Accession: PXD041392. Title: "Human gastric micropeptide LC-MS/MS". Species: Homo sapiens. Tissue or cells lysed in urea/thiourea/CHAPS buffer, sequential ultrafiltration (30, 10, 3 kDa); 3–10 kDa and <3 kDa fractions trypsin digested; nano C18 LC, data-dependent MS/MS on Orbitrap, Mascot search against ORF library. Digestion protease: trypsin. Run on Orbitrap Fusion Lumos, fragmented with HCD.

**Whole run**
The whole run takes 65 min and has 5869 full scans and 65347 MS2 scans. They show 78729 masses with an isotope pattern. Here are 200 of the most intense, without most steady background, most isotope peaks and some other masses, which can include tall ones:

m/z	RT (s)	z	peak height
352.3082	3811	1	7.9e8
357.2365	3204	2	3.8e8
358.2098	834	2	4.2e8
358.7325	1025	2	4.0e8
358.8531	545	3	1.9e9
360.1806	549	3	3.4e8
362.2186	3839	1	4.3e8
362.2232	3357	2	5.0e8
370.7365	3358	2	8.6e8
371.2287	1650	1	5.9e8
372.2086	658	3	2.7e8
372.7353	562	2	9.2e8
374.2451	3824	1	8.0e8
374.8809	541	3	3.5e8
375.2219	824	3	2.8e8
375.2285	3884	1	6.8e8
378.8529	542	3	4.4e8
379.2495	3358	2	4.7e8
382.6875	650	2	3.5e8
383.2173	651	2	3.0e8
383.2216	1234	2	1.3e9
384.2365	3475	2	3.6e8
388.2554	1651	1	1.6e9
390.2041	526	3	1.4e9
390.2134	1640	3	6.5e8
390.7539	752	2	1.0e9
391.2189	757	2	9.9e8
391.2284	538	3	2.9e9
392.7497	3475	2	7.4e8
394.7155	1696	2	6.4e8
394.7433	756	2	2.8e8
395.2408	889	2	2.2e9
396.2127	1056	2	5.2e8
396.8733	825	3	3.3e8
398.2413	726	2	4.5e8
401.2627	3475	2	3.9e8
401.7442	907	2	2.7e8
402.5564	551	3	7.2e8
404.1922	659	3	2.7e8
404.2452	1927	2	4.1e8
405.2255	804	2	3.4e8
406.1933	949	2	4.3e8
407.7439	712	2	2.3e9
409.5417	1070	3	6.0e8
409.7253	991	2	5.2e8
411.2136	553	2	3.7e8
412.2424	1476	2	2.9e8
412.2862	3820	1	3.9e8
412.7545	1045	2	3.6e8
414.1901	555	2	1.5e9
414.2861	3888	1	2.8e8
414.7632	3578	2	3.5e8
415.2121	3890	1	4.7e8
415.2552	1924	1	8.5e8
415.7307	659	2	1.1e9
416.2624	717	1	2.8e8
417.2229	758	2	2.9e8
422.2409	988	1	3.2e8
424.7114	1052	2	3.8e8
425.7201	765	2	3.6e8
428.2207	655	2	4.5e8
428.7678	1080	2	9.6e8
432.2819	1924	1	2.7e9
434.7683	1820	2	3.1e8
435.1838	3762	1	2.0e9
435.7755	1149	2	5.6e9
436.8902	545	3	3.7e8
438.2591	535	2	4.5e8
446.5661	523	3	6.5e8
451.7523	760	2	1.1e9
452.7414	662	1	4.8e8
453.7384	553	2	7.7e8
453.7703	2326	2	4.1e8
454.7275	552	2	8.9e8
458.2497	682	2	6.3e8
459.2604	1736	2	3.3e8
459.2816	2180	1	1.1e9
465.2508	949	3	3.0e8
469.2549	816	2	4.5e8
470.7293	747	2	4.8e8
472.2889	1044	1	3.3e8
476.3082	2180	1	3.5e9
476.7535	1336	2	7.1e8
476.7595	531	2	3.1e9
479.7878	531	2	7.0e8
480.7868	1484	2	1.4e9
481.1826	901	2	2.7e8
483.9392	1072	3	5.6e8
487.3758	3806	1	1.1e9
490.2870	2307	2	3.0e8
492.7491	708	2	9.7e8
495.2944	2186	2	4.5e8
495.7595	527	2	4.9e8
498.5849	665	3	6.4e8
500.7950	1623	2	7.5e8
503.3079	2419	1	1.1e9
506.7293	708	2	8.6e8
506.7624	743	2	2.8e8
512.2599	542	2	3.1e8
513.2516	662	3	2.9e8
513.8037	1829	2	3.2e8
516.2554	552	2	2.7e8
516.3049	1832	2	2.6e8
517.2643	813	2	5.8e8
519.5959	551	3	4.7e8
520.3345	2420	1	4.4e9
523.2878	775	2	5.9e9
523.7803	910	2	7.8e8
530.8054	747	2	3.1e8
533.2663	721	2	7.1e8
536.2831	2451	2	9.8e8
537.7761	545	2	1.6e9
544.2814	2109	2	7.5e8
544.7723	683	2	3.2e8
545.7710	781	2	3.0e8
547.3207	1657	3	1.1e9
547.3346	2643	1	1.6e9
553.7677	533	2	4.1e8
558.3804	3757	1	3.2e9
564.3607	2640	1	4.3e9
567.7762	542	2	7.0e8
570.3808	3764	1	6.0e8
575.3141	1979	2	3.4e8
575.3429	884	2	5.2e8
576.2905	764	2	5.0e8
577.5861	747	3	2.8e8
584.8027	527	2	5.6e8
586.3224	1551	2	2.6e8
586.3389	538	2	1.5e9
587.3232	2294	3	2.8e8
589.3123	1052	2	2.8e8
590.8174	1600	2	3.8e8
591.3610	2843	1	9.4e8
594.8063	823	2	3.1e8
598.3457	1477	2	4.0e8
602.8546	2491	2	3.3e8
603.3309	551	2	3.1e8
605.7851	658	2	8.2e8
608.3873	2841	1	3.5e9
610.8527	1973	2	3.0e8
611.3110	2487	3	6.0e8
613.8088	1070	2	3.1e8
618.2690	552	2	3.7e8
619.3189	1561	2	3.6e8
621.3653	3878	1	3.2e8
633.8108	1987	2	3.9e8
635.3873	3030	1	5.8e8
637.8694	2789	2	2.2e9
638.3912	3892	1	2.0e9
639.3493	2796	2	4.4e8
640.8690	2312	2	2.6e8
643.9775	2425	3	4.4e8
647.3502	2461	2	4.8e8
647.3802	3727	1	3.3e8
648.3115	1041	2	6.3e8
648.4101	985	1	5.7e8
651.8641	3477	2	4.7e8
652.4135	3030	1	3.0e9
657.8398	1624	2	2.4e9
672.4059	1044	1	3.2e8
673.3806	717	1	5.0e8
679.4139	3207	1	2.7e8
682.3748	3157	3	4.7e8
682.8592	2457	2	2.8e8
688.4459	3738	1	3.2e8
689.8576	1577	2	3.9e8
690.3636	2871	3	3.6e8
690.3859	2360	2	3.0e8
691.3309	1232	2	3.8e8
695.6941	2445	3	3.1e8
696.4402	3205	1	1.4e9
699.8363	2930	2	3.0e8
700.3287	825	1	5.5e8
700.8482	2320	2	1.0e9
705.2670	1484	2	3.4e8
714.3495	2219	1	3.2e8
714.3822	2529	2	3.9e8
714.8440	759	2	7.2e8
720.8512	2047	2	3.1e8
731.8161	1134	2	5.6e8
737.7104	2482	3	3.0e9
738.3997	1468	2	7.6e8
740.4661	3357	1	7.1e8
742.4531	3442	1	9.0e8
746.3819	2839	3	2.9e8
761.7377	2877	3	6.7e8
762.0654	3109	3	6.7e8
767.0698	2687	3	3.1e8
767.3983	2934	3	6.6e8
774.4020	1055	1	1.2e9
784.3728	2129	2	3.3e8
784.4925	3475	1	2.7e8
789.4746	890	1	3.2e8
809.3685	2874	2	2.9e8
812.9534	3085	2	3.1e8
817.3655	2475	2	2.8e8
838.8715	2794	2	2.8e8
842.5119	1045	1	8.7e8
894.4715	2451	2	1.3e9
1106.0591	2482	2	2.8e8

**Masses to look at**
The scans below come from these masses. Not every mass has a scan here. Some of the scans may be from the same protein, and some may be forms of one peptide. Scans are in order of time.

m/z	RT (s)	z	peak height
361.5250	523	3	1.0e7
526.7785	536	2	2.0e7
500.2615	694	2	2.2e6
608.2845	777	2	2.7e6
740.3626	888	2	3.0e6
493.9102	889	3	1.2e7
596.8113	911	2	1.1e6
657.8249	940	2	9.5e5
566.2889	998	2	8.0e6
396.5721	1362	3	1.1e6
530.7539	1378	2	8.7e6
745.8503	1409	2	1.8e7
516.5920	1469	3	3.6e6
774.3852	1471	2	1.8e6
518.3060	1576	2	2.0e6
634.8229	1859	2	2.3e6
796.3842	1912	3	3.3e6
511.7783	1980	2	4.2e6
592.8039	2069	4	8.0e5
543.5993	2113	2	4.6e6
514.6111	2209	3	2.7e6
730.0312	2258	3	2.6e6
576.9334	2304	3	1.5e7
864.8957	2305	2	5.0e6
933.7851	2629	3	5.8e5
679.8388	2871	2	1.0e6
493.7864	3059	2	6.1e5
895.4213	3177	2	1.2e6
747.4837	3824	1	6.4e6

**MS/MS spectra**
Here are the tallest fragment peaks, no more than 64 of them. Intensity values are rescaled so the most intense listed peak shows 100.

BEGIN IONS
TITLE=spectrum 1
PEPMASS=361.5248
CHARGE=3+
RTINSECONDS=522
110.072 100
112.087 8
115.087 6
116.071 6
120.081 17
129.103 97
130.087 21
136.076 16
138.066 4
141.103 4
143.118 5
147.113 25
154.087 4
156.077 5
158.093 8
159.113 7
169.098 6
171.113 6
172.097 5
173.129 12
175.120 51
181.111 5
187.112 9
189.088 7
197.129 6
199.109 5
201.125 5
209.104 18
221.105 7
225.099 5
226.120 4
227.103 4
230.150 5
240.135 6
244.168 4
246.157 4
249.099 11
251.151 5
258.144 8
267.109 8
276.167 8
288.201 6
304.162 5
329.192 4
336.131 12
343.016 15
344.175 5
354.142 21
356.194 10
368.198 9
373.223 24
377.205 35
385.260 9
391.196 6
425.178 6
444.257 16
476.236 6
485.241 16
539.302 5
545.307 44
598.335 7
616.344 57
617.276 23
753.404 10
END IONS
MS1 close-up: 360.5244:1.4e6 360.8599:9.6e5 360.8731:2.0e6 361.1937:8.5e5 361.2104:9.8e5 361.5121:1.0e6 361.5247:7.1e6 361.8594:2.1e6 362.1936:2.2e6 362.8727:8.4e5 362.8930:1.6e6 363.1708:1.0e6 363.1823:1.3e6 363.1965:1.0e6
Assigned peaks:
imm. H: 110.072
imm. R-NH3: 112.087
internal-AP-CO: 141.103
y1-NH3: 158.093
internal-AP: 169.098
internal-PT-CO: 171.113
a2: 173.129
y1: 175.120
internal-HA-CO: 181.111
y3²⁺: 187.112
internal-PT: 199.109
b2: 201.125
internal-HA: 209.104
internal-EH-H2O: 249.099
internal-EH: 267.109
y2: 276.167
internal-SEH-H2O: 336.131
internal-SEH: 354.142
y3-NH3: 356.194
y7-H2O²⁺: 368.198
y3: 373.223
y7²⁺: 377.205
internal-SEHA: 425.178
y4: 444.257
y9-H2O²⁺: 476.236
y9²⁺: 485.241
y5: 545.307
y6-H2O: 598.335
y6: 616.344
y7: 753.404
Candidates, best first:
* LSEHATAPTR (0.99)
Protein: Deoxyuridine 5'-triphosphate nucleotidohydrolase, mitochondrial (DUT, P33316)

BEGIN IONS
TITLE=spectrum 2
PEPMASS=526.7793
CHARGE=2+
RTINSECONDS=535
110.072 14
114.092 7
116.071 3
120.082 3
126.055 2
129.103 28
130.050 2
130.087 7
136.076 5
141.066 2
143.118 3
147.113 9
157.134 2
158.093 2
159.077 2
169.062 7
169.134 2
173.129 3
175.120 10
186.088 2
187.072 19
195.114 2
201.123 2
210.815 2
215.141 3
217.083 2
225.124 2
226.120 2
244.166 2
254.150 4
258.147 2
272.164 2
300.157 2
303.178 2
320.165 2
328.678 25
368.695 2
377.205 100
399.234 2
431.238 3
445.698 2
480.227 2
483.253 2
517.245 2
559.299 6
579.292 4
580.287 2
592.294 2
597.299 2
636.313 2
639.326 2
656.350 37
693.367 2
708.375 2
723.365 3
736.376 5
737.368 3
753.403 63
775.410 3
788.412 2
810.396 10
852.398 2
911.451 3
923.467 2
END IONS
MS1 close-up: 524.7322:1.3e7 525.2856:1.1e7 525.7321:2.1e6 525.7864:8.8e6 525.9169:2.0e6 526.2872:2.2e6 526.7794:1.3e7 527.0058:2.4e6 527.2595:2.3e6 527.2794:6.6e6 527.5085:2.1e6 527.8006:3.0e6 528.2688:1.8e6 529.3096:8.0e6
Assigned peaks:
y1-NH3: 158.093
a2: 159.077
b2-H2O: 169.062
y1: 175.120
b2: 187.072
internal-PP: 195.114
internal-PQ: 226.120
a3: 272.164
b3: 300.157
y2: 303.178
y5-NH3²⁺: 320.165
y5²⁺: 328.678
y6-NH3²⁺: 368.695
y6²⁺: 377.205
y3: 431.238
y4: 559.299
internal-PPQQQ: 579.292
y5-NH3: 639.326
y5: 656.350
y6-NH3: 736.376
y6: 753.403
Candidates, best first:
* EGIPPQQQR (0.99)
Protein: Ubiquitin-like protein NEDD8 (NEDD8, Q15843)

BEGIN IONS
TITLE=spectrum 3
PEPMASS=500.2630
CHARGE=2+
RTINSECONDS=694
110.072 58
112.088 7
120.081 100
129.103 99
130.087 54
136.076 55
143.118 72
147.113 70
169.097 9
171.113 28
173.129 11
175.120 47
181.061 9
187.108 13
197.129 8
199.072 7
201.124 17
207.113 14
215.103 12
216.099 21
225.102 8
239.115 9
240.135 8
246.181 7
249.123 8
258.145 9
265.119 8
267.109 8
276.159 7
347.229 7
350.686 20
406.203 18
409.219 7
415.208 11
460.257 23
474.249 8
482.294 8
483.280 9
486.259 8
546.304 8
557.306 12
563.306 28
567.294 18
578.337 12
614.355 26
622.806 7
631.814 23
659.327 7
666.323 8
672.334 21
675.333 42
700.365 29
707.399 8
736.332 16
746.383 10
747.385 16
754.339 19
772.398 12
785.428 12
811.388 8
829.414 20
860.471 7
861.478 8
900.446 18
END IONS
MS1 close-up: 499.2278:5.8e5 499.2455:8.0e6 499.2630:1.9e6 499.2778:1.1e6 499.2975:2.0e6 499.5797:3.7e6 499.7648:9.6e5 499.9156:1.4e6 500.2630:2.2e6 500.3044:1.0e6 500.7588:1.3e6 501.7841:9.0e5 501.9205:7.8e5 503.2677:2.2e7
Assigned peaks:
imm. H: 110.072
y1-H2O: 129.103
y1-NH3: 130.087
a2: 143.118
y1: 147.113
b2: 171.113
y2: 246.181
y3: 347.229
y6²⁺: 350.686
y7-H2O²⁺: 406.203
y7²⁺: 415.208
y5: 563.306
y6: 700.365
b7-H2O: 736.332
b7: 754.339
y7: 829.414
Candidates, best first:
* GLEHSETVK (0.99)
Protein: Thioredoxin domain-containing protein 5 (TXNDC5, Q8NBS9)

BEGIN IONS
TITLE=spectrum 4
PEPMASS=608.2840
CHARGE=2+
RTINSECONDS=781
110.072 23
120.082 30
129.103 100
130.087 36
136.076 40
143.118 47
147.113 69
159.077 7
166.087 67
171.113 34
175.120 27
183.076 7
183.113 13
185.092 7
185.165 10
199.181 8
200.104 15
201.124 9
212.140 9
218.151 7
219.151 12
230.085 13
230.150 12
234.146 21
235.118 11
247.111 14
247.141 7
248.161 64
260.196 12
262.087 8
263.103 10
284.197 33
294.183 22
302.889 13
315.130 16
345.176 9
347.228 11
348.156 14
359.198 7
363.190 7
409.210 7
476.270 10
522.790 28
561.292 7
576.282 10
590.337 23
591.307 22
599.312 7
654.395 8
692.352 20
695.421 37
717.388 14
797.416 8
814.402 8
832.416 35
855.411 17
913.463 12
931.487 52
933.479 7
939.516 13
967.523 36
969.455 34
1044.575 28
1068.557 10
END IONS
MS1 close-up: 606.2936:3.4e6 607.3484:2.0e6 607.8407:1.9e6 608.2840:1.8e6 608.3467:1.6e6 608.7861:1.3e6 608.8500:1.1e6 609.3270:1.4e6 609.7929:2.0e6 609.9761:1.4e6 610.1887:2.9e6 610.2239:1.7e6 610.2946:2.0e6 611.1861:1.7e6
Assigned peaks:
y1-H2O: 129.103
y1-NH3: 130.087
imm. Y: 136.076
y1: 147.113
b2-CH4SO: 183.113
y2: 234.146
b2: 247.111
y3-H2O: 345.176
y3: 363.190
y4: 476.270
prec-CH4SO²⁺: 576.282
y6: 692.352
y7: 855.411
y8: 969.455
Candidates, best first:
* VM[Oxidation]NYSEIESK (0.99)
Protein: Clathrin interactor 1 (CLINT1, Q14677)

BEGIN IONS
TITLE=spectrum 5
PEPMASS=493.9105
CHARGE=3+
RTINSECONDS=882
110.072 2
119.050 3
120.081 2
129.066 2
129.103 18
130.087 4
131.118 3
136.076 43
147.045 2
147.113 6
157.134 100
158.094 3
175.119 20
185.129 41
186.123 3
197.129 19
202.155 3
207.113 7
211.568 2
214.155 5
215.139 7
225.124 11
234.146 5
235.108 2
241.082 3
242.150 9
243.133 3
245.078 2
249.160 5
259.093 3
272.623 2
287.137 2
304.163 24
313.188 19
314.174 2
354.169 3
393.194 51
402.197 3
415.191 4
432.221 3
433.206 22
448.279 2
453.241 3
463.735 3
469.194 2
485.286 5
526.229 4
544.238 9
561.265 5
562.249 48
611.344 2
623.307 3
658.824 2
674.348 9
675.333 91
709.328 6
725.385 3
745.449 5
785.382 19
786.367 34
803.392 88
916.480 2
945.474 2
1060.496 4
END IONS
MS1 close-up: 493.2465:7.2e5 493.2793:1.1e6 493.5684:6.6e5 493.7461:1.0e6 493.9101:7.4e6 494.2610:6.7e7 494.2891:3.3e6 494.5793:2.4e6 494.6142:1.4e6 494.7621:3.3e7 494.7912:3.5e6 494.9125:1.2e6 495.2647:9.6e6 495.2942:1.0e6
Assigned peaks:
y1-H2O: 129.103
y1-NH3: 130.087
imm. Y: 136.076
y1: 147.113
a2: 207.113
y2: 234.146
b2: 235.108
y4: 448.279
y5: 611.344
y11²⁺: 623.307
y12²⁺: 658.824
y6: 725.385
y8: 945.474
y9: 1060.496
Candidates, best first:
* YAGKDGYNYTLSK (0.90)
Protein: Protein S100-A11 (S100A11, P31949)

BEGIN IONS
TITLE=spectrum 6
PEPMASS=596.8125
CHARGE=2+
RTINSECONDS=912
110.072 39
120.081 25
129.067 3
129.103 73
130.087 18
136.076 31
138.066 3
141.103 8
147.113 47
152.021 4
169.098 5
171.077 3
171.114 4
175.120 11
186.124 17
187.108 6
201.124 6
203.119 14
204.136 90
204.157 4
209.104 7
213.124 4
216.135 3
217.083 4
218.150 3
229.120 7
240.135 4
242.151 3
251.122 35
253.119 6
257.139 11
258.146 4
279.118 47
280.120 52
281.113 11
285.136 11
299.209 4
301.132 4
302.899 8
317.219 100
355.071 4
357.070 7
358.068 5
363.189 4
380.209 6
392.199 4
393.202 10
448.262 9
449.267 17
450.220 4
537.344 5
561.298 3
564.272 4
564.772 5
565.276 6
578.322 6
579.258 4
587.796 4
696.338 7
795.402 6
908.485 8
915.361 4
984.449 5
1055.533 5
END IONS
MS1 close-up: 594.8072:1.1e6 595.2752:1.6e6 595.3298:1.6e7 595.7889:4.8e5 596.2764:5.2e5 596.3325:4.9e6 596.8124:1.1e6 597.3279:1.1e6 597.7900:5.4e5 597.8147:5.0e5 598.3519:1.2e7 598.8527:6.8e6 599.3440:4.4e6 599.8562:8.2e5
Assigned peaks:
imm. H: 110.072
imm. F: 120.081
y1-H2O: 129.103
y1-NH3: 130.087
imm. Y: 136.076
y1: 147.113
y2-H2O: 186.124
y2-NH3: 187.108
y2: 204.136
a2: 257.139
b2: 285.136
b3-H2O: 380.209
y7: 696.338
y8: 795.402
y9: 908.485
Candidates, best first:
* HFLVSGGYQGK (0.99)
Protein: Protein THEMIS2 (THEMIS2, Q5TEJ8)

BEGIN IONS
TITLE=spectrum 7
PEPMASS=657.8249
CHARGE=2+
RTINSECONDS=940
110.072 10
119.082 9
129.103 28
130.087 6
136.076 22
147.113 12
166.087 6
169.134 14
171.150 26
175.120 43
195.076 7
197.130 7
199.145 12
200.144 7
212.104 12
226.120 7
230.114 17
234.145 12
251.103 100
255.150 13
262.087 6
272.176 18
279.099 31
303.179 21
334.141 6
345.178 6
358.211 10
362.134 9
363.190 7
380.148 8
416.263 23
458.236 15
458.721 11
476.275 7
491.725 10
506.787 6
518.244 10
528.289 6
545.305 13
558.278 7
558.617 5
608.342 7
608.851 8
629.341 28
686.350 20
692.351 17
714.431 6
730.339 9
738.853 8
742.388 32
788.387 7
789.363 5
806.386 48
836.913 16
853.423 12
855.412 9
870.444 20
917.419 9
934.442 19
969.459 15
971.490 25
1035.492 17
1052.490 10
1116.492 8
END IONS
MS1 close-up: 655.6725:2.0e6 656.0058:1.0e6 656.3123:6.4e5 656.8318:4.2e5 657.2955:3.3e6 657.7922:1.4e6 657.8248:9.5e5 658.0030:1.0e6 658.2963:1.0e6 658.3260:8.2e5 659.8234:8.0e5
Relative to scan 4, the neutral mass is about 99.08 Da heavier. The peaks in common include scan 4's y1, y2, y3, y4, y6, y7 and y8.
Assigned peaks:
y1-H2O: 129.103
y1-NH3: 130.087
imm. Y: 136.076
y1: 147.113
a2: 171.150
b2: 199.145
y2: 234.145
y3-H2O: 345.178
y3: 363.190
y4: 476.275
y6: 692.351
y7: 855.412
b8-H2O: 934.442
y8: 969.459
y9-CH4SO: 1052.490
y9: 1116.492
Candidates, best first:
* VVM[Oxidation]NYSEIESK (0.90)
Protein: Clathrin interactor 1 (CLINT1, Q14677)

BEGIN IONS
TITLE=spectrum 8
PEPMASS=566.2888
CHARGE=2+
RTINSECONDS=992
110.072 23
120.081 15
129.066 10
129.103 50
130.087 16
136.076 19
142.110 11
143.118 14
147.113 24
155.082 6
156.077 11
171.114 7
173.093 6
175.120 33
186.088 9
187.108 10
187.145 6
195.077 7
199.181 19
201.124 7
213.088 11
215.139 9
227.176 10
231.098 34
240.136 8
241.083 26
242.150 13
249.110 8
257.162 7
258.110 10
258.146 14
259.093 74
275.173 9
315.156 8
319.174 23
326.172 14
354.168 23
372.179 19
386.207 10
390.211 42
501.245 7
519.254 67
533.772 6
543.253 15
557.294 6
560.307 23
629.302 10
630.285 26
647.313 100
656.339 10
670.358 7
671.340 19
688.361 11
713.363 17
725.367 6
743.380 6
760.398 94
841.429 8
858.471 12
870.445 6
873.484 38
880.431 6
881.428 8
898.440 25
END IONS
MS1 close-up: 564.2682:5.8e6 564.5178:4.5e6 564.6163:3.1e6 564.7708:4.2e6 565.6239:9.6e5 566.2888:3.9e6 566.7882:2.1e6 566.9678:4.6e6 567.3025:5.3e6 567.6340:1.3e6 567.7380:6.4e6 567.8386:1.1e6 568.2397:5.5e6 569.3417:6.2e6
Assigned peaks:
y1: 175.120
a2: 231.098
b2-H2O: 241.083
b2: 259.093
b3-H2O: 354.168
b3: 372.179
y3: 390.211
y6: 760.398
y7: 873.484
Candidates, best first:
* EEIQEIQSR (0.70)
* EEIQIEQSR (0.25)
Two adjacent residues could be the other way round.
Protein: Tripartite motif-containing protein 10 (TRIM10, Q9UDY6), if the peptide is right

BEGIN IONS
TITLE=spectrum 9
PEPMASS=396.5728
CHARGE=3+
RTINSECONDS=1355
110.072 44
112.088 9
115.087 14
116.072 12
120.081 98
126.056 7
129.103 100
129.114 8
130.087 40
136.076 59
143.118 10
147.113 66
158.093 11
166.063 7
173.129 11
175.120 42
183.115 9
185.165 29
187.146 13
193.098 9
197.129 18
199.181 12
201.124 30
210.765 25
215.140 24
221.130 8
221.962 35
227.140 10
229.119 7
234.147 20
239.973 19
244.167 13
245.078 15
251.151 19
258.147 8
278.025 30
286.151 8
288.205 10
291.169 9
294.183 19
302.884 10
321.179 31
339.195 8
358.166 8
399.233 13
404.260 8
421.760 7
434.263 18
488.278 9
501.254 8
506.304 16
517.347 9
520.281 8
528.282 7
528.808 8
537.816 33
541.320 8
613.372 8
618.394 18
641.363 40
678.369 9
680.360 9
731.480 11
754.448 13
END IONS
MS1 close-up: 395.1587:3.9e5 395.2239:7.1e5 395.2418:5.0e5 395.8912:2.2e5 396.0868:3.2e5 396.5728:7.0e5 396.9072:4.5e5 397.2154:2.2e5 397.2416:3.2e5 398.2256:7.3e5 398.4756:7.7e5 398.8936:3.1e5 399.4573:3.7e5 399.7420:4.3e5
Assigned peaks:
imm. R-NH3: 112.088
y1-H2O: 129.103
imm. R: 129.114
y1-NH3: 130.087
y1: 147.113
a2: 215.140
y2: 234.147
y3: 321.179
b3: 399.233
y4: 434.263
internal-ERLE: 528.282
y9-H2O²⁺: 528.808
y9²⁺: 537.816
a5: 613.372
b5: 641.363
b6: 754.448
Candidates, best first:
* LERLEILSSK (0.99)
Protein: Golgi SNAP receptor complex member 2 (GOSR2, O14653)

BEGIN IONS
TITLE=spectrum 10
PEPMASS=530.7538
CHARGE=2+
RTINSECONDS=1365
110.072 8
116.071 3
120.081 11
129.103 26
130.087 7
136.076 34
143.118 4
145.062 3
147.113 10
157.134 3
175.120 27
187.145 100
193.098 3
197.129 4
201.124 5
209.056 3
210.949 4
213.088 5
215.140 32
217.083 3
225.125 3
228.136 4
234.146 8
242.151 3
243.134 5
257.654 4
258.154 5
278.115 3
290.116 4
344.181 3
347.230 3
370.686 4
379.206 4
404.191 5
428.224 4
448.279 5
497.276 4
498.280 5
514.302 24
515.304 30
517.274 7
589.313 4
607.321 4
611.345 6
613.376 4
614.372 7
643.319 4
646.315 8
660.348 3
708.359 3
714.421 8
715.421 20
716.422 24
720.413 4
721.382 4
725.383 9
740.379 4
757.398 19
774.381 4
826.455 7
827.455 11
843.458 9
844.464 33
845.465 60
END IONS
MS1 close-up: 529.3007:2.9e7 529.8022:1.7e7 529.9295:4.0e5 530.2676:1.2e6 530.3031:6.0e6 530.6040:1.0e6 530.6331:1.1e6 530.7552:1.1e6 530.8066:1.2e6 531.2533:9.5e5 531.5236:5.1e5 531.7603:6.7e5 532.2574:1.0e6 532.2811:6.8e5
Compared with scan 5, this peptide measures about 419.22 Da lighter. The peaks in common include scan 5's y1, y2, y4, y5 and y6.
Assigned peaks:
y1-H2O: 129.103
y1-NH3: 130.087
imm. Y: 136.076
a2: 145.062
y1: 147.113
y2: 234.146
y3: 347.230
y4: 448.279
y5: 611.345
y6-NH3: 708.359
y6: 725.383
Candidates, best first:
* DGYNYTLSK (0.90)
Protein: Protein S100-A11 (S100A11, P31949)

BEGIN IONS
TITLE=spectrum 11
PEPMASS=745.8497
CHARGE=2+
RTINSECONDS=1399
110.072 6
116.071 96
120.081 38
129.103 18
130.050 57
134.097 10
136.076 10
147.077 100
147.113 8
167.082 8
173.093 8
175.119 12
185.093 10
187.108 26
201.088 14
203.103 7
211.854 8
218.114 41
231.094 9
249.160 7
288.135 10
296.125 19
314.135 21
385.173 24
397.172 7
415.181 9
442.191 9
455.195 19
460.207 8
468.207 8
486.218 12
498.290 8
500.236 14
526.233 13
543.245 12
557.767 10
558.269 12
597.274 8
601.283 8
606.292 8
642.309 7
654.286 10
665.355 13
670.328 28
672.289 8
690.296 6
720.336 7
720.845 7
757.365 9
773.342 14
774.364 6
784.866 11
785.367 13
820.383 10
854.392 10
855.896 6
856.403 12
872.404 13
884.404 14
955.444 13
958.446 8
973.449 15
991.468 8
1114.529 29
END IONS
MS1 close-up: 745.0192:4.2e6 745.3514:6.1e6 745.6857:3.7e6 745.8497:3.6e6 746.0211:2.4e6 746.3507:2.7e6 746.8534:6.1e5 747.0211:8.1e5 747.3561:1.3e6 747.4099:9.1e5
Assigned peaks:
y1: 116.071
y2: 187.108
a2: 203.103
b2: 231.094
b3-H2O: 314.135
y4-H2O: 385.173
internal-TPSE: 415.181
b5-H2O: 442.191
b5: 460.207
y5: 500.236
b6-H2O: 543.245
y6: 601.283
b7-H2O: 672.289
b7: 690.296
b8-H2O: 773.342
b9-H2O: 872.404
b10-H2O: 973.449
b10: 991.468
Candidates, best first:
* TETGATETVTPSEAP (0.99)
Protein: Thioredoxin domain-containing protein 5 (TXNDC5, Q8NBS9)

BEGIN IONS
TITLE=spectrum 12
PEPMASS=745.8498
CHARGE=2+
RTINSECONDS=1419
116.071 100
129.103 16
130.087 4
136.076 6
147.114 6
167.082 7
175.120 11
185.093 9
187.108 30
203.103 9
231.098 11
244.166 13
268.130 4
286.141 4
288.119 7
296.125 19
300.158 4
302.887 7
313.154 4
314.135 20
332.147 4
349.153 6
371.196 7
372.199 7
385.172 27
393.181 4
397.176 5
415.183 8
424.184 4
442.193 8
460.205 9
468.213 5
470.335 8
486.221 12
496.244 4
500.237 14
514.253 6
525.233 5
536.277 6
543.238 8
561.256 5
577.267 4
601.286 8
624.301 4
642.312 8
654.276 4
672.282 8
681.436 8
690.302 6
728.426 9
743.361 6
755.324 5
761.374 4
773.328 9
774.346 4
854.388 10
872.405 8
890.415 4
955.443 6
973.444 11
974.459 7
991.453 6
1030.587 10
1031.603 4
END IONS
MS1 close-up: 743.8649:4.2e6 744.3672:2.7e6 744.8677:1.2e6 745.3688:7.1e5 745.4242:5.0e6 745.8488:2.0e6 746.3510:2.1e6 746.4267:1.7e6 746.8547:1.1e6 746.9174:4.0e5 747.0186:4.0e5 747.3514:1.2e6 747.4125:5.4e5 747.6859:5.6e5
The same precursor as scan 11 and at about the same time. The peaks in common include that scan's b2, b5, b7, b10, y1, y2, y5 and y6.
Assigned peaks:
y1: 116.071
internal-PS-H2O: 167.082
internal-PS: 185.093
y2: 187.108
a2: 203.103
b2: 231.098
internal-TPS-H2O: 268.130
internal-TPS: 286.141
internal-ETG: 288.119
b3-H2O: 314.135
b3: 332.147
y4-H2O: 385.172
internal-TPSE: 415.183
b5-H2O: 442.193
b5: 460.205
y5: 500.237
b6-H2O: 543.238
b6: 561.256
y6: 601.286
b7-H2O: 672.282
b7: 690.302
b8-H2O: 773.328
b9-H2O: 872.405
b9: 890.415
b10-H2O: 973.444
b10: 991.453
Candidates, best first:
* TETGATETVTPSEAP (0.99)
Protein: Thioredoxin domain-containing protein 5 (TXNDC5, Q8NBS9)

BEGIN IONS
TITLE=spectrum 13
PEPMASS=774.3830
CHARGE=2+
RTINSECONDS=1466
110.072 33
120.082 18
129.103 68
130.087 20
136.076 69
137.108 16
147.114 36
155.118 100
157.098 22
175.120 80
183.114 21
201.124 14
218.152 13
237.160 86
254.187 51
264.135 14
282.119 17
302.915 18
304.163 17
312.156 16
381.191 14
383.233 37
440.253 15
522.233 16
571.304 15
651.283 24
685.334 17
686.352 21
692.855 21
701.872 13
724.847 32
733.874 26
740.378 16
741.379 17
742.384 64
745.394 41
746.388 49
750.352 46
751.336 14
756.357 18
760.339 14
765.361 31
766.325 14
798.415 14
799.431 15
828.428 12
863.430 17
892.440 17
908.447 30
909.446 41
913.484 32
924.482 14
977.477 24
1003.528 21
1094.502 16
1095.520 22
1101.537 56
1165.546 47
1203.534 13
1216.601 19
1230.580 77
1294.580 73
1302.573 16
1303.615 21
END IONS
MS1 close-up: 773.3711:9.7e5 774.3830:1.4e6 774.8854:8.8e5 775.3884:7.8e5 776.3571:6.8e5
Assigned peaks:
y1: 175.120
b2-NH3: 237.160
b2: 254.187
y2: 304.163
b3: 383.233
b4: 440.253
y4: 522.233
y5: 651.283
b6: 685.334
y6-CH4SO: 686.352
prec-CH4SO²⁺: 742.384
y6: 750.352
prec-H2O²⁺: 765.361
b7: 798.415
y7-CH4SO: 799.431
y7: 863.430
y8-CH4SO: 913.484
y8: 977.477
y10-CH4SO: 1101.537
y10: 1165.546
y11-CH4SO: 1230.580
y11: 1294.580
Candidates, best first:
* [Delta:H(2)C(2)]-VKEGMNIVEAM[Oxidation]ER (0.90)
Protein: Peptidyl-prolyl cis-trans isomerase A (PPIA, P62937)

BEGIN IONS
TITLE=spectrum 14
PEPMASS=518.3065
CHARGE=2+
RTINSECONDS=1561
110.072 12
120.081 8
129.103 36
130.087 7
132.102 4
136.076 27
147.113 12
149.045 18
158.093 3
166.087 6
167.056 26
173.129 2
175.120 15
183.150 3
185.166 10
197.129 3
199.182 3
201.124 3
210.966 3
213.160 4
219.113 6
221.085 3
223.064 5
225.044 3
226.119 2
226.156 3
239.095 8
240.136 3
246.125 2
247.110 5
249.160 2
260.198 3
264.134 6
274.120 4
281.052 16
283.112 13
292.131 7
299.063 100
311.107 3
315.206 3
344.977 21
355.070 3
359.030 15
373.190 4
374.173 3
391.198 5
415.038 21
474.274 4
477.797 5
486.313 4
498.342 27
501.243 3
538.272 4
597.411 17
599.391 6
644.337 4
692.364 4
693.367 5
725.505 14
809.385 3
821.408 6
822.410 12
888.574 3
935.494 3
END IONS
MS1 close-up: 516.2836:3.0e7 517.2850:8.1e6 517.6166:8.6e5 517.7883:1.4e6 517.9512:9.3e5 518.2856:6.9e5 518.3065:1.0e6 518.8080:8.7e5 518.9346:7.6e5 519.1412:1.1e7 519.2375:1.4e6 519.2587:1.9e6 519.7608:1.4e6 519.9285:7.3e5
Assigned peaks:
imm. Y: 136.076
y1-NH3: 158.093
y1: 175.120
b2-CH4SO: 247.110
a2: 283.112
b2: 311.107
b4-CH4SO: 474.274
y4: 498.342
b4: 538.272
y5: 597.411
y6: 725.505
y7: 888.574
Candidates, best first:
* M[Oxidation]YKVPLIR (0.99)
Protein: Pepsin A-3 (PGA3, P0DJD8) (or a close relative)

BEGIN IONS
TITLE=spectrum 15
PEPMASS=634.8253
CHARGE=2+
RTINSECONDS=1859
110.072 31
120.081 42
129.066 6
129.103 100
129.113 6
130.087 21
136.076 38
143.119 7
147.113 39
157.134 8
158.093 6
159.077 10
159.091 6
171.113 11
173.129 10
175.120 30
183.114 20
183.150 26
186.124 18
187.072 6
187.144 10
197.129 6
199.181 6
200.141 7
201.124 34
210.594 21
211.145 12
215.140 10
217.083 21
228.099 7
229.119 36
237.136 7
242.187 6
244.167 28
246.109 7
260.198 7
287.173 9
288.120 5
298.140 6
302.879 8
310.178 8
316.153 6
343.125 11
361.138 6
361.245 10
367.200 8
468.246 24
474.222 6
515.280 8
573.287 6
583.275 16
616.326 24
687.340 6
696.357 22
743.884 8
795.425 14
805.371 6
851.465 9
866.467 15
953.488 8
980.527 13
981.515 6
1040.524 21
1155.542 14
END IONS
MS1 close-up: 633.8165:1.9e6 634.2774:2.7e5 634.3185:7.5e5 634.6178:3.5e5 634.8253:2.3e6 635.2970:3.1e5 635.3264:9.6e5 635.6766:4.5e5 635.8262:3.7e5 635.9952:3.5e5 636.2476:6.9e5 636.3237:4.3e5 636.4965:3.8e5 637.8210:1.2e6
Assigned peaks:
imm. Y: 136.076
a2: 201.124
internal-SSA-H2O: 228.099
b2: 229.119
internal-SSA: 246.109
internal-TGK: 287.173
b3-H2O: 298.140
y2: 310.178
b3: 316.153
internal-DSSA: 361.138
y3: 367.200
y4: 468.246
b5: 474.222
b6: 573.287
y5: 583.275
y6: 696.357
y7: 795.425
y8: 866.467
y9: 953.488
y10: 1040.524
y11: 1155.542
Candidates, best first:
* LDSSAVLDTGKY (0.99)
Protein: Leucine-rich PPR motif-containing protein, mitochondrial (LRPPRC, P42704)

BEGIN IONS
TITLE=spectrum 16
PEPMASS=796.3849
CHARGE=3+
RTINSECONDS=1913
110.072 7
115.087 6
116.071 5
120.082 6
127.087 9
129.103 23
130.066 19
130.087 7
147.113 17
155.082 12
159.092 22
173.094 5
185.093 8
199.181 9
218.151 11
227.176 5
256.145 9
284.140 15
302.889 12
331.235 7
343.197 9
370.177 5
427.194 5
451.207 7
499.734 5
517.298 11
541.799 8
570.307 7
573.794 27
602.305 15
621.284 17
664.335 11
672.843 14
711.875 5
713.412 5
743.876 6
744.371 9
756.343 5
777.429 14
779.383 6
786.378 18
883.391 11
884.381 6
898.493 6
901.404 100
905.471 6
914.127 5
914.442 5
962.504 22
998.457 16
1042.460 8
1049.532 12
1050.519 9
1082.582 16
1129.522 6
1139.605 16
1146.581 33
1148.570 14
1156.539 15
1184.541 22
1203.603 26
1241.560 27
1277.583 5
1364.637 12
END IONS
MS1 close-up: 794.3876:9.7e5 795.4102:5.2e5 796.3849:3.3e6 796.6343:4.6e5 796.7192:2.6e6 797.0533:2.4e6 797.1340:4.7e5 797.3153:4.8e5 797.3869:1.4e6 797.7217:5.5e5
Assigned peaks:
internal-GP-CO: 127.087
y1-H2O: 129.103
y1-NH3: 130.087
y1: 147.113
internal-GP: 155.082
imm. W: 159.092
internal-AT: 173.094
internal-PS: 185.093
y2: 218.151
internal-PW-CO: 256.145
internal-PW: 284.140
y3: 331.235
b8²⁺: 451.207
b9²⁺: 499.734
y5: 517.298
y11-CH4SO²⁺: 541.799
y12-CH4SO²⁺: 570.307
y11²⁺: 573.794
y12²⁺: 602.305
b11²⁺: 621.284
y6: 664.335
y14-CH4SO²⁺: 711.875
y14²⁺: 743.876
y7: 777.429
b7: 786.378
b8-H2O: 883.391
b8-NH3: 884.381
b8: 901.404
y8: 905.471
y9: 962.504
b9: 998.457
y10: 1049.532
y11-CH4SO: 1082.582
y12-CH4SO: 1139.605
y11: 1146.581
a10: 1156.539
b10: 1184.541
y12: 1203.603
b11: 1241.560
Candidates, best first:
* VREATNDDPWGPSGQLM[Oxidation]GEIAK (0.99)
Protein: Clathrin interactor 1 (CLINT1, Q14677)

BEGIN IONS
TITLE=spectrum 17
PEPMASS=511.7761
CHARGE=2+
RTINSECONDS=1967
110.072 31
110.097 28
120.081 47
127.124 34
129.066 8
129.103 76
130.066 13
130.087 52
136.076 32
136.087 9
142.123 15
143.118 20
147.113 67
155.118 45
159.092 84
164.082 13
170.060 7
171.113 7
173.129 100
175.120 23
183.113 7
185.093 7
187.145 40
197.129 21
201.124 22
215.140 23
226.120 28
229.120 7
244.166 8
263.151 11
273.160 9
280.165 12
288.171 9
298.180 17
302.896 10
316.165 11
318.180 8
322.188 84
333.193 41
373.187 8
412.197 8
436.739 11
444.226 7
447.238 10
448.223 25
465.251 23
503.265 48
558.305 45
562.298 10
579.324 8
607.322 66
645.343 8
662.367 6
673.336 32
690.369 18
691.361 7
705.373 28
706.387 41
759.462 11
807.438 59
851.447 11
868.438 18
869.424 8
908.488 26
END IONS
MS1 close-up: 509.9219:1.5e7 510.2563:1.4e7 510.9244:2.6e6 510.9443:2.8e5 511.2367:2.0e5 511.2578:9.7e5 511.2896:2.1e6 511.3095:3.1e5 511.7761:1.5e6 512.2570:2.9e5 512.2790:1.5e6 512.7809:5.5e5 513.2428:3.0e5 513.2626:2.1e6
Assigned peaks:
imm. F: 120.081
a1: 127.124
y1-H2O: 129.103
y1-NH3: 130.087
imm. Y: 136.076
y1: 147.113
b1: 155.118
imm. W: 159.092
internal-PQ: 226.120
y2-NH3: 316.165
b2: 318.180
y2: 333.193
internal-FPQ: 373.187
internal-PQW: 412.197
y3-NH3: 444.226
b3-H2O: 447.238
b3-NH3: 448.223
b3: 465.251
prec-NH3²⁺: 503.265
y4: 558.305
a5: 662.367
b5-NH3: 673.336
b5: 690.369
y5: 705.373
y6: 868.438
Candidates, best first:
* [Delta:H(2)C(2)]-KYFPQWK (0.90)
Protein: Pepsin A-3 (PGA3, P0DJD8)

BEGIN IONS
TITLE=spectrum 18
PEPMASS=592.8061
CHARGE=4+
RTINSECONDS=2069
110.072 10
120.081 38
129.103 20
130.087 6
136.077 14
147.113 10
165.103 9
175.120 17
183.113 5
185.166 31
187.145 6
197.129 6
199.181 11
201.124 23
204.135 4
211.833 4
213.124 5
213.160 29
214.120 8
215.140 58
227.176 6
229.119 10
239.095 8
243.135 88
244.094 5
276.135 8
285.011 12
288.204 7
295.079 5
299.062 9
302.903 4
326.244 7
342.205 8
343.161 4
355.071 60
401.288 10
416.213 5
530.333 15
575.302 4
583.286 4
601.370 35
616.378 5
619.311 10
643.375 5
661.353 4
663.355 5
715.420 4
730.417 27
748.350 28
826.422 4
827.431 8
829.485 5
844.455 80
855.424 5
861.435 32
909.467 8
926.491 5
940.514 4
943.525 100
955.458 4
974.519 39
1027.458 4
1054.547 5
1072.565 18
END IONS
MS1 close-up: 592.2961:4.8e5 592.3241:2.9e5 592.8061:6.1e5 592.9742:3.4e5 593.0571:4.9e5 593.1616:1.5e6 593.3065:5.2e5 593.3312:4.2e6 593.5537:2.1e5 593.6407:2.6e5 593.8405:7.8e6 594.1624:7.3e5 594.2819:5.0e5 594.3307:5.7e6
Assigned peaks:
y1-H2O: 129.103
y1-NH3: 130.087
y1: 147.113
internal-LEV: 342.205
internal-QVD: 343.161
y8-NH3: 827.431
y8: 844.455
b9: 909.467
y9-NH3: 926.491
y9: 943.525
y10-H2O: 1054.547
y10: 1072.565
Candidates, best first:
* ATDLSVQPPSADLEVQAGQVDVK via the M+1 peak (0.35)
* ATDLSVQ[Deamidated]PPSADLEVQAGQVDVK (0.20)
The 1 Da shift has two readings: isotope or deamidation.
Protein: Protein AHNAK2 (AHNAK2, Q8IVF2), if the peptide is right

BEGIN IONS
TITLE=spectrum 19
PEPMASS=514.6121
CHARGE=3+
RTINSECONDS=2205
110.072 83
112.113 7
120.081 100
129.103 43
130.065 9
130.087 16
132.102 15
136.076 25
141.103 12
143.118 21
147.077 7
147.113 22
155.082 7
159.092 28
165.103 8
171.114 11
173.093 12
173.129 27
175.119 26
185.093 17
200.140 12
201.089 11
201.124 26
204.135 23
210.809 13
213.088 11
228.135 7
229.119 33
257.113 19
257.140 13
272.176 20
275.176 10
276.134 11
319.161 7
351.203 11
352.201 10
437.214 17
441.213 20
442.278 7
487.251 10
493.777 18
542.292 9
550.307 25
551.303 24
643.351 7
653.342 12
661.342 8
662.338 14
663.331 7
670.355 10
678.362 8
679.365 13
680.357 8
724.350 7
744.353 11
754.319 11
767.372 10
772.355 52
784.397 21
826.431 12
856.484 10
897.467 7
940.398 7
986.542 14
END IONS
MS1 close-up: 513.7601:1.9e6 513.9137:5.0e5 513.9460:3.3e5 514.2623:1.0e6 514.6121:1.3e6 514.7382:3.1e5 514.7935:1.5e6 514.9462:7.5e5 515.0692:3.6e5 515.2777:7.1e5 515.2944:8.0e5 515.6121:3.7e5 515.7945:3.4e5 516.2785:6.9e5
Assigned peaks:
imm. H: 110.072
imm. F: 120.081
y1-H2O: 129.103
y1-NH3: 130.087
y1: 147.113
imm. W: 159.092
y2: 204.135
a2: 229.119
b2: 257.113
y5²⁺: 275.176
y3: 351.203
y9²⁺: 493.777
y11²⁺: 643.351
b11-NH3²⁺: 661.342
y9: 986.542
Candidates, best first:
* [Delta:H(2)C(2)]-TEWLDGKHVVFGK (0.80)
Protein: Peptidyl-prolyl cis-trans isomerase A (PPIA, P62937), if the peptide is right

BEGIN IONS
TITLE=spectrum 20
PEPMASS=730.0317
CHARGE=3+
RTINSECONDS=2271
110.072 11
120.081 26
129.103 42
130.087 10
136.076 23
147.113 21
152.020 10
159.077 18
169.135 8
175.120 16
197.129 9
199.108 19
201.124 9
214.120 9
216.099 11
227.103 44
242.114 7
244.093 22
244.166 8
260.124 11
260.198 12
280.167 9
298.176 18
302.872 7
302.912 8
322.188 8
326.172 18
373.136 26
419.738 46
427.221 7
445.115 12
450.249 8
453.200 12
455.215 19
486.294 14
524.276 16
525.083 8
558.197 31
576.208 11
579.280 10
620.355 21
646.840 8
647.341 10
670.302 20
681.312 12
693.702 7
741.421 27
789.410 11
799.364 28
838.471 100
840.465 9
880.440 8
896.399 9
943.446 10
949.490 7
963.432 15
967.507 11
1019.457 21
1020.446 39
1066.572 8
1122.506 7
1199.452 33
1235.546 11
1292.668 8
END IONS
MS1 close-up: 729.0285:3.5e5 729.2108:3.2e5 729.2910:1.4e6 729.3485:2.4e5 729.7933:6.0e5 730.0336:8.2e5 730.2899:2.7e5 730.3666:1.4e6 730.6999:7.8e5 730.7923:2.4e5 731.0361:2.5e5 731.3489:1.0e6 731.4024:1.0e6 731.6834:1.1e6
Assigned peaks:
y1-H2O: 129.103
y1-NH3: 130.087
y1: 147.113
a2: 216.099
b2: 244.093
y2: 260.198
internal-PVT-H2O: 280.167
internal-PVT: 298.176
internal-EPV: 326.172
b3: 373.136
y8²⁺: 419.738
internal-EPVT: 427.221
internal-PEPE: 453.200
internal-EEPV: 455.215
y4: 486.294
internal-PVTPE: 524.276
internal-PPSAPE: 579.280
y12²⁺: 646.840
y12²⁺+i: 647.341
b6: 670.302
internal-PEPEVE: 681.312
y7: 741.421
y8: 838.471
b8: 896.399
y9-H2O: 949.490
y9: 967.507
y10: 1066.572
b10: 1122.506
y12: 1292.668
Candidates, best first:
* NEEPVTPEPEVEPPSAPELK (0.99)
Protein: Thioredoxin domain-containing protein 5 (TXNDC5, Q8NBS9)

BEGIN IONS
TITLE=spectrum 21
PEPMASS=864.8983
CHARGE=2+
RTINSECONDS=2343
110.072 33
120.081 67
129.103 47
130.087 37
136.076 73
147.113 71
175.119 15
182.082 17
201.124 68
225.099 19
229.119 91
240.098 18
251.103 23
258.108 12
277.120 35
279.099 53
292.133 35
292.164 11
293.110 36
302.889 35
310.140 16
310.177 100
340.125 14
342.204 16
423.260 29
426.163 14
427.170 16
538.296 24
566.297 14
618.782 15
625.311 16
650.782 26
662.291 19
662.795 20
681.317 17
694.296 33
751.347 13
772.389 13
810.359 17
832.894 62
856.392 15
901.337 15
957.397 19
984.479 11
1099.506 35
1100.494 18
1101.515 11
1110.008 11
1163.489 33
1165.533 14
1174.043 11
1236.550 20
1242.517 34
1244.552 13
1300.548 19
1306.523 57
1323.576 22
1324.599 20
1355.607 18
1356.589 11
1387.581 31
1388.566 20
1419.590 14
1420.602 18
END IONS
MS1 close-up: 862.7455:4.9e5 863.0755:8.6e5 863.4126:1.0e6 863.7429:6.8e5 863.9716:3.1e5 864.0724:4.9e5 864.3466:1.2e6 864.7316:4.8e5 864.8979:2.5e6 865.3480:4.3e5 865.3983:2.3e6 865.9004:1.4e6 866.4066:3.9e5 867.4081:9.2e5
Assigned peaks:
imm. H: 110.072
imm. F: 120.081
y1-H2O: 129.103
y1-NH3: 130.087
imm. Y: 136.076
y1: 147.113
a2: 201.124
internal-SH: 225.099
b2: 229.119
y2-H2O: 292.164
y2: 310.177
internal-SHD: 340.125
b3: 342.204
y3: 423.260
y4: 538.296
b5: 566.297
y10-CH4SO²⁺: 618.782
y5: 625.311
y10²⁺: 650.782
b6: 681.317
y11²⁺: 694.296
y6: 772.389
b7: 810.359
prec-CH4SO²⁺: 832.894
prec-NH3²⁺: 856.392
b8: 957.397
y9: 1163.489
y10-CH4SO: 1236.550
y10: 1300.548
b11: 1306.523
b12-CH4SO: 1355.607
y11: 1387.581
b12: 1419.590
b12+i: 1420.602
Candidates, best first:
* DLISHDEM[Oxidation]FSDIYK (0.99)
Protein: Translationally-controlled tumor protein (TPT1, P13693)

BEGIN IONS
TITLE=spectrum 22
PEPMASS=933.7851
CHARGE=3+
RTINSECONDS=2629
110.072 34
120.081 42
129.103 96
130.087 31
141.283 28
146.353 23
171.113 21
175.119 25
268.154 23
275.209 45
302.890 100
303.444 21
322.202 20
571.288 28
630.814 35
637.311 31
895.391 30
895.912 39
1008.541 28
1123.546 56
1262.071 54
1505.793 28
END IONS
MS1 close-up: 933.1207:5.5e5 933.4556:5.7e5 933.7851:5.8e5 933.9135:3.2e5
Assigned peaks: -
Candidates, best first: unassigned

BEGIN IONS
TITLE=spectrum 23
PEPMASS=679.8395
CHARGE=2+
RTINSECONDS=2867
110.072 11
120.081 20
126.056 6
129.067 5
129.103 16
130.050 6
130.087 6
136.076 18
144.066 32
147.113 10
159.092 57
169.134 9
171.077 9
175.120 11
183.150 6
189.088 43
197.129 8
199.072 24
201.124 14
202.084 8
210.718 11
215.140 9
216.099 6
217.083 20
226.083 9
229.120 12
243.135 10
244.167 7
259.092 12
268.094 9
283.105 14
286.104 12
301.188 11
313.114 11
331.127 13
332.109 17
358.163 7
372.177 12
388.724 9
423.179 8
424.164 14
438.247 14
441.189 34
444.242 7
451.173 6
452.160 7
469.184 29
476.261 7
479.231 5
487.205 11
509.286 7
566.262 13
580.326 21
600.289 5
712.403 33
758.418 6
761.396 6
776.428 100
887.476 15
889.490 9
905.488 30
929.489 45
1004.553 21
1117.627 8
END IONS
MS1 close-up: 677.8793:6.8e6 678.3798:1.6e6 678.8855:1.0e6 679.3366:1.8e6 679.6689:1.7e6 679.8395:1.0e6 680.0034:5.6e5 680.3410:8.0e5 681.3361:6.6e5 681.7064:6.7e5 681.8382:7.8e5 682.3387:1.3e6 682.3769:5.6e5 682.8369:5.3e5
Assigned peaks:
b1: 130.050
y1: 175.120
a2: 189.088
b2-H2O: 199.072
b2: 217.083
b3-H2O: 313.114
b3: 331.127
y6: 761.396
y8: 929.489
Candidates, best first:
* [Acetyl]-SSNVPADMINLR (0.99)
Protein: Ubiquitin-like protein 3 (UBL3, O95164)
Probably co-isolated: DTSEDIEELVEPVAAHGPK [z=3] - y1 147.113, y2 244.167, y3 301.188, y4 438.247, y5 509.286, y6 580.326, y9 905.488, y10 1004.553

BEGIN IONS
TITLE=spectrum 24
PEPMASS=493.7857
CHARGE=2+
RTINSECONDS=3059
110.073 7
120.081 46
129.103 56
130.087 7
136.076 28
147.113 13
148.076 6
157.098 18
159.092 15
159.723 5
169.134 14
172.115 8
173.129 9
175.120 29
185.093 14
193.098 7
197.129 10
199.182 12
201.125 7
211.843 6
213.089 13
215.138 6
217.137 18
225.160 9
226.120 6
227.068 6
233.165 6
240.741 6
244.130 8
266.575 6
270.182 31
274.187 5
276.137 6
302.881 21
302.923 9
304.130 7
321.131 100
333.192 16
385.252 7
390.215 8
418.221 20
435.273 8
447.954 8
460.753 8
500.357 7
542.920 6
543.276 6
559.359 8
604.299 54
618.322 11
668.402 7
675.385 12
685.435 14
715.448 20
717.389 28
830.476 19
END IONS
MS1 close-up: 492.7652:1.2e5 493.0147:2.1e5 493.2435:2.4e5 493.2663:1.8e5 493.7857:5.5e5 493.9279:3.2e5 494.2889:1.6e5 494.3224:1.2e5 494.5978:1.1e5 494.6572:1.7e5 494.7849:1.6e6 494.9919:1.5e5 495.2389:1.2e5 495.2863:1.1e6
Assigned peaks:
a2: 129.103
b2: 157.098
imm. W: 159.092
y1: 175.120
b3: 270.182
y3: 418.221
internal-LWGW: 543.276
y4: 604.299
y5: 717.389
y6: 830.476
Candidates, best first:
* GVLLWGWR (0.99)
Protein: Mucin-6 (MUC6, Q6W4X9)

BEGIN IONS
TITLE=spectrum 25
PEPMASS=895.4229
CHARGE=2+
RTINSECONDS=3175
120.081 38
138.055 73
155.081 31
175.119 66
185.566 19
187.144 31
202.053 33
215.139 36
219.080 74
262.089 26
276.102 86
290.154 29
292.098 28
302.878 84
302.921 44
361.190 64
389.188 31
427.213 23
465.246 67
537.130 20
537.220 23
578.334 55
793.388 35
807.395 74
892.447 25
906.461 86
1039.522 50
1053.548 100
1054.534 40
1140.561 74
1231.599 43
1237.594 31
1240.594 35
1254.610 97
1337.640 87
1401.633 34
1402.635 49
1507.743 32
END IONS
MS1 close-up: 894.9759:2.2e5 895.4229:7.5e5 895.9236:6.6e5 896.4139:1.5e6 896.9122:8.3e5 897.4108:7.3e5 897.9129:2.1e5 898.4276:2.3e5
Assigned peaks:
imm. F: 120.081
b2-CH4SO: 155.081
y1: 175.119
b2: 219.080
b3: 276.102
a4: 361.190
b4: 389.188
y6: 793.388
y7: 906.461
y8: 1053.548
y9: 1140.561
y10-NH3: 1237.594
y10: 1254.610
y11-CH4SO: 1337.640
y11: 1401.633
y11+i: 1402.635
Candidates, best first:
* AM[Oxidation]GIM[Oxidation]NSFLNDIFER (0.99)
Protein: Putative histone H2B type 2-C (H2BC20P, Q6DN03) (or a close relative)

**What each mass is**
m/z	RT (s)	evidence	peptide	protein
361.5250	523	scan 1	LSEHATAPTR	DUT
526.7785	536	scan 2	EGIPPQQQR	NEDD8
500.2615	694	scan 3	GLEHSETVK	TXNDC5
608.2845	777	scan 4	VM[Oxidation]NYSEIESK	CLINT1
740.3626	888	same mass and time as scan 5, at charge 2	YAGKDGYNYTLSK	S100A11
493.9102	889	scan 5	YAGKDGYNYTLSK	S100A11
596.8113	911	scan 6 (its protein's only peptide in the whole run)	HFLVSGGYQGK	THEMIS2 (rests on one peptide)
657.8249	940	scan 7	VVM[Oxidation]NYSEIESK	CLINT1
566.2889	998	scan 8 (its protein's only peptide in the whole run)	EEIQEIQSR (uncertain)	TRIM10, if the peptide is right (rests on one peptide)
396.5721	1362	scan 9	LERLEILSSK	GOSR2
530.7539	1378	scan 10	DGYNYTLSK	S100A11
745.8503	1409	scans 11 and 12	TETGATETVTPSEAP	TXNDC5
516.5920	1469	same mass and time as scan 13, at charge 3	[Delta:H(2)C(2)]-VKEGMNIVEAM[Oxidation]ER	PPIA
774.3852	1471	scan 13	[Delta:H(2)C(2)]-VKEGMNIVEAM[Oxidation]ER	PPIA
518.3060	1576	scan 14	M[Oxidation]YKVPLIR	PGA3 (or a close relative)
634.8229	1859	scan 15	LDSSAVLDTGKY	LRPPRC
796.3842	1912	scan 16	VREATNDDPWGPSGQLM[Oxidation]GEIAK	CLINT1
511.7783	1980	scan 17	[Delta:H(2)C(2)]-KYFPQWK	PGA3
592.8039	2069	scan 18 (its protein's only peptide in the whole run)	ATDLSVQPPSADLEVQAGQVDVK via the M+1 peak (only a guess)	AHNAK2, if the peptide is right (rests on one peptide)
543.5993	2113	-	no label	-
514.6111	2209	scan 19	[Delta:H(2)C(2)]-TEWLDGKHVVFGK (uncertain)	PPIA, if the peptide is right
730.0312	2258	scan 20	NEEPVTPEPEVEPPSAPELK	TXNDC5
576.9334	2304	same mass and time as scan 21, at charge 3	DLISHDEM[Oxidation]FSDIYK	TPT1
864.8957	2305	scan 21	DLISHDEM[Oxidation]FSDIYK	TPT1
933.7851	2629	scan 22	no label	-
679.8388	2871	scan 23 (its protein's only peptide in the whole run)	[Acetyl]-SSNVPADMINLR	UBL3 (rests on one peptide)
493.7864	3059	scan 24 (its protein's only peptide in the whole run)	GVLLWGWR	MUC6 (rests on one peptide)
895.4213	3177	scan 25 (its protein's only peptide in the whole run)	AM[Oxidation]GIM[Oxidation]NSFLNDIFER	H2BC20P (or a close relative) (rests on one peptide)
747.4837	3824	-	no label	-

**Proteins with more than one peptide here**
- Scans 3, 11, 12 and 20: 3 peptides of Thioredoxin domain-containing protein 5 (TXNDC5, Q8NBS9). These scans cover residues 169-188, 233-241 and 297-311 of its 432 residues.
- Scans 4, 7 and 16: 3 peptides of Clathrin interactor 1 (CLINT1, Q14677). These scans cover residues 17-49 of its 625 residues.
- Scans 5 and 10: 2 peptides of Protein S100-A11 (S100A11, P31949). These scans cover residues 24-36 of its 105 residues.
- Scans 14 and 17: 2 peptides of Pepsin A-3 (PGA3, P0DJD8). These scans cover residues 17-24 and 52-58 of its 388 residues. 1 of the peptides could also come from a close relative.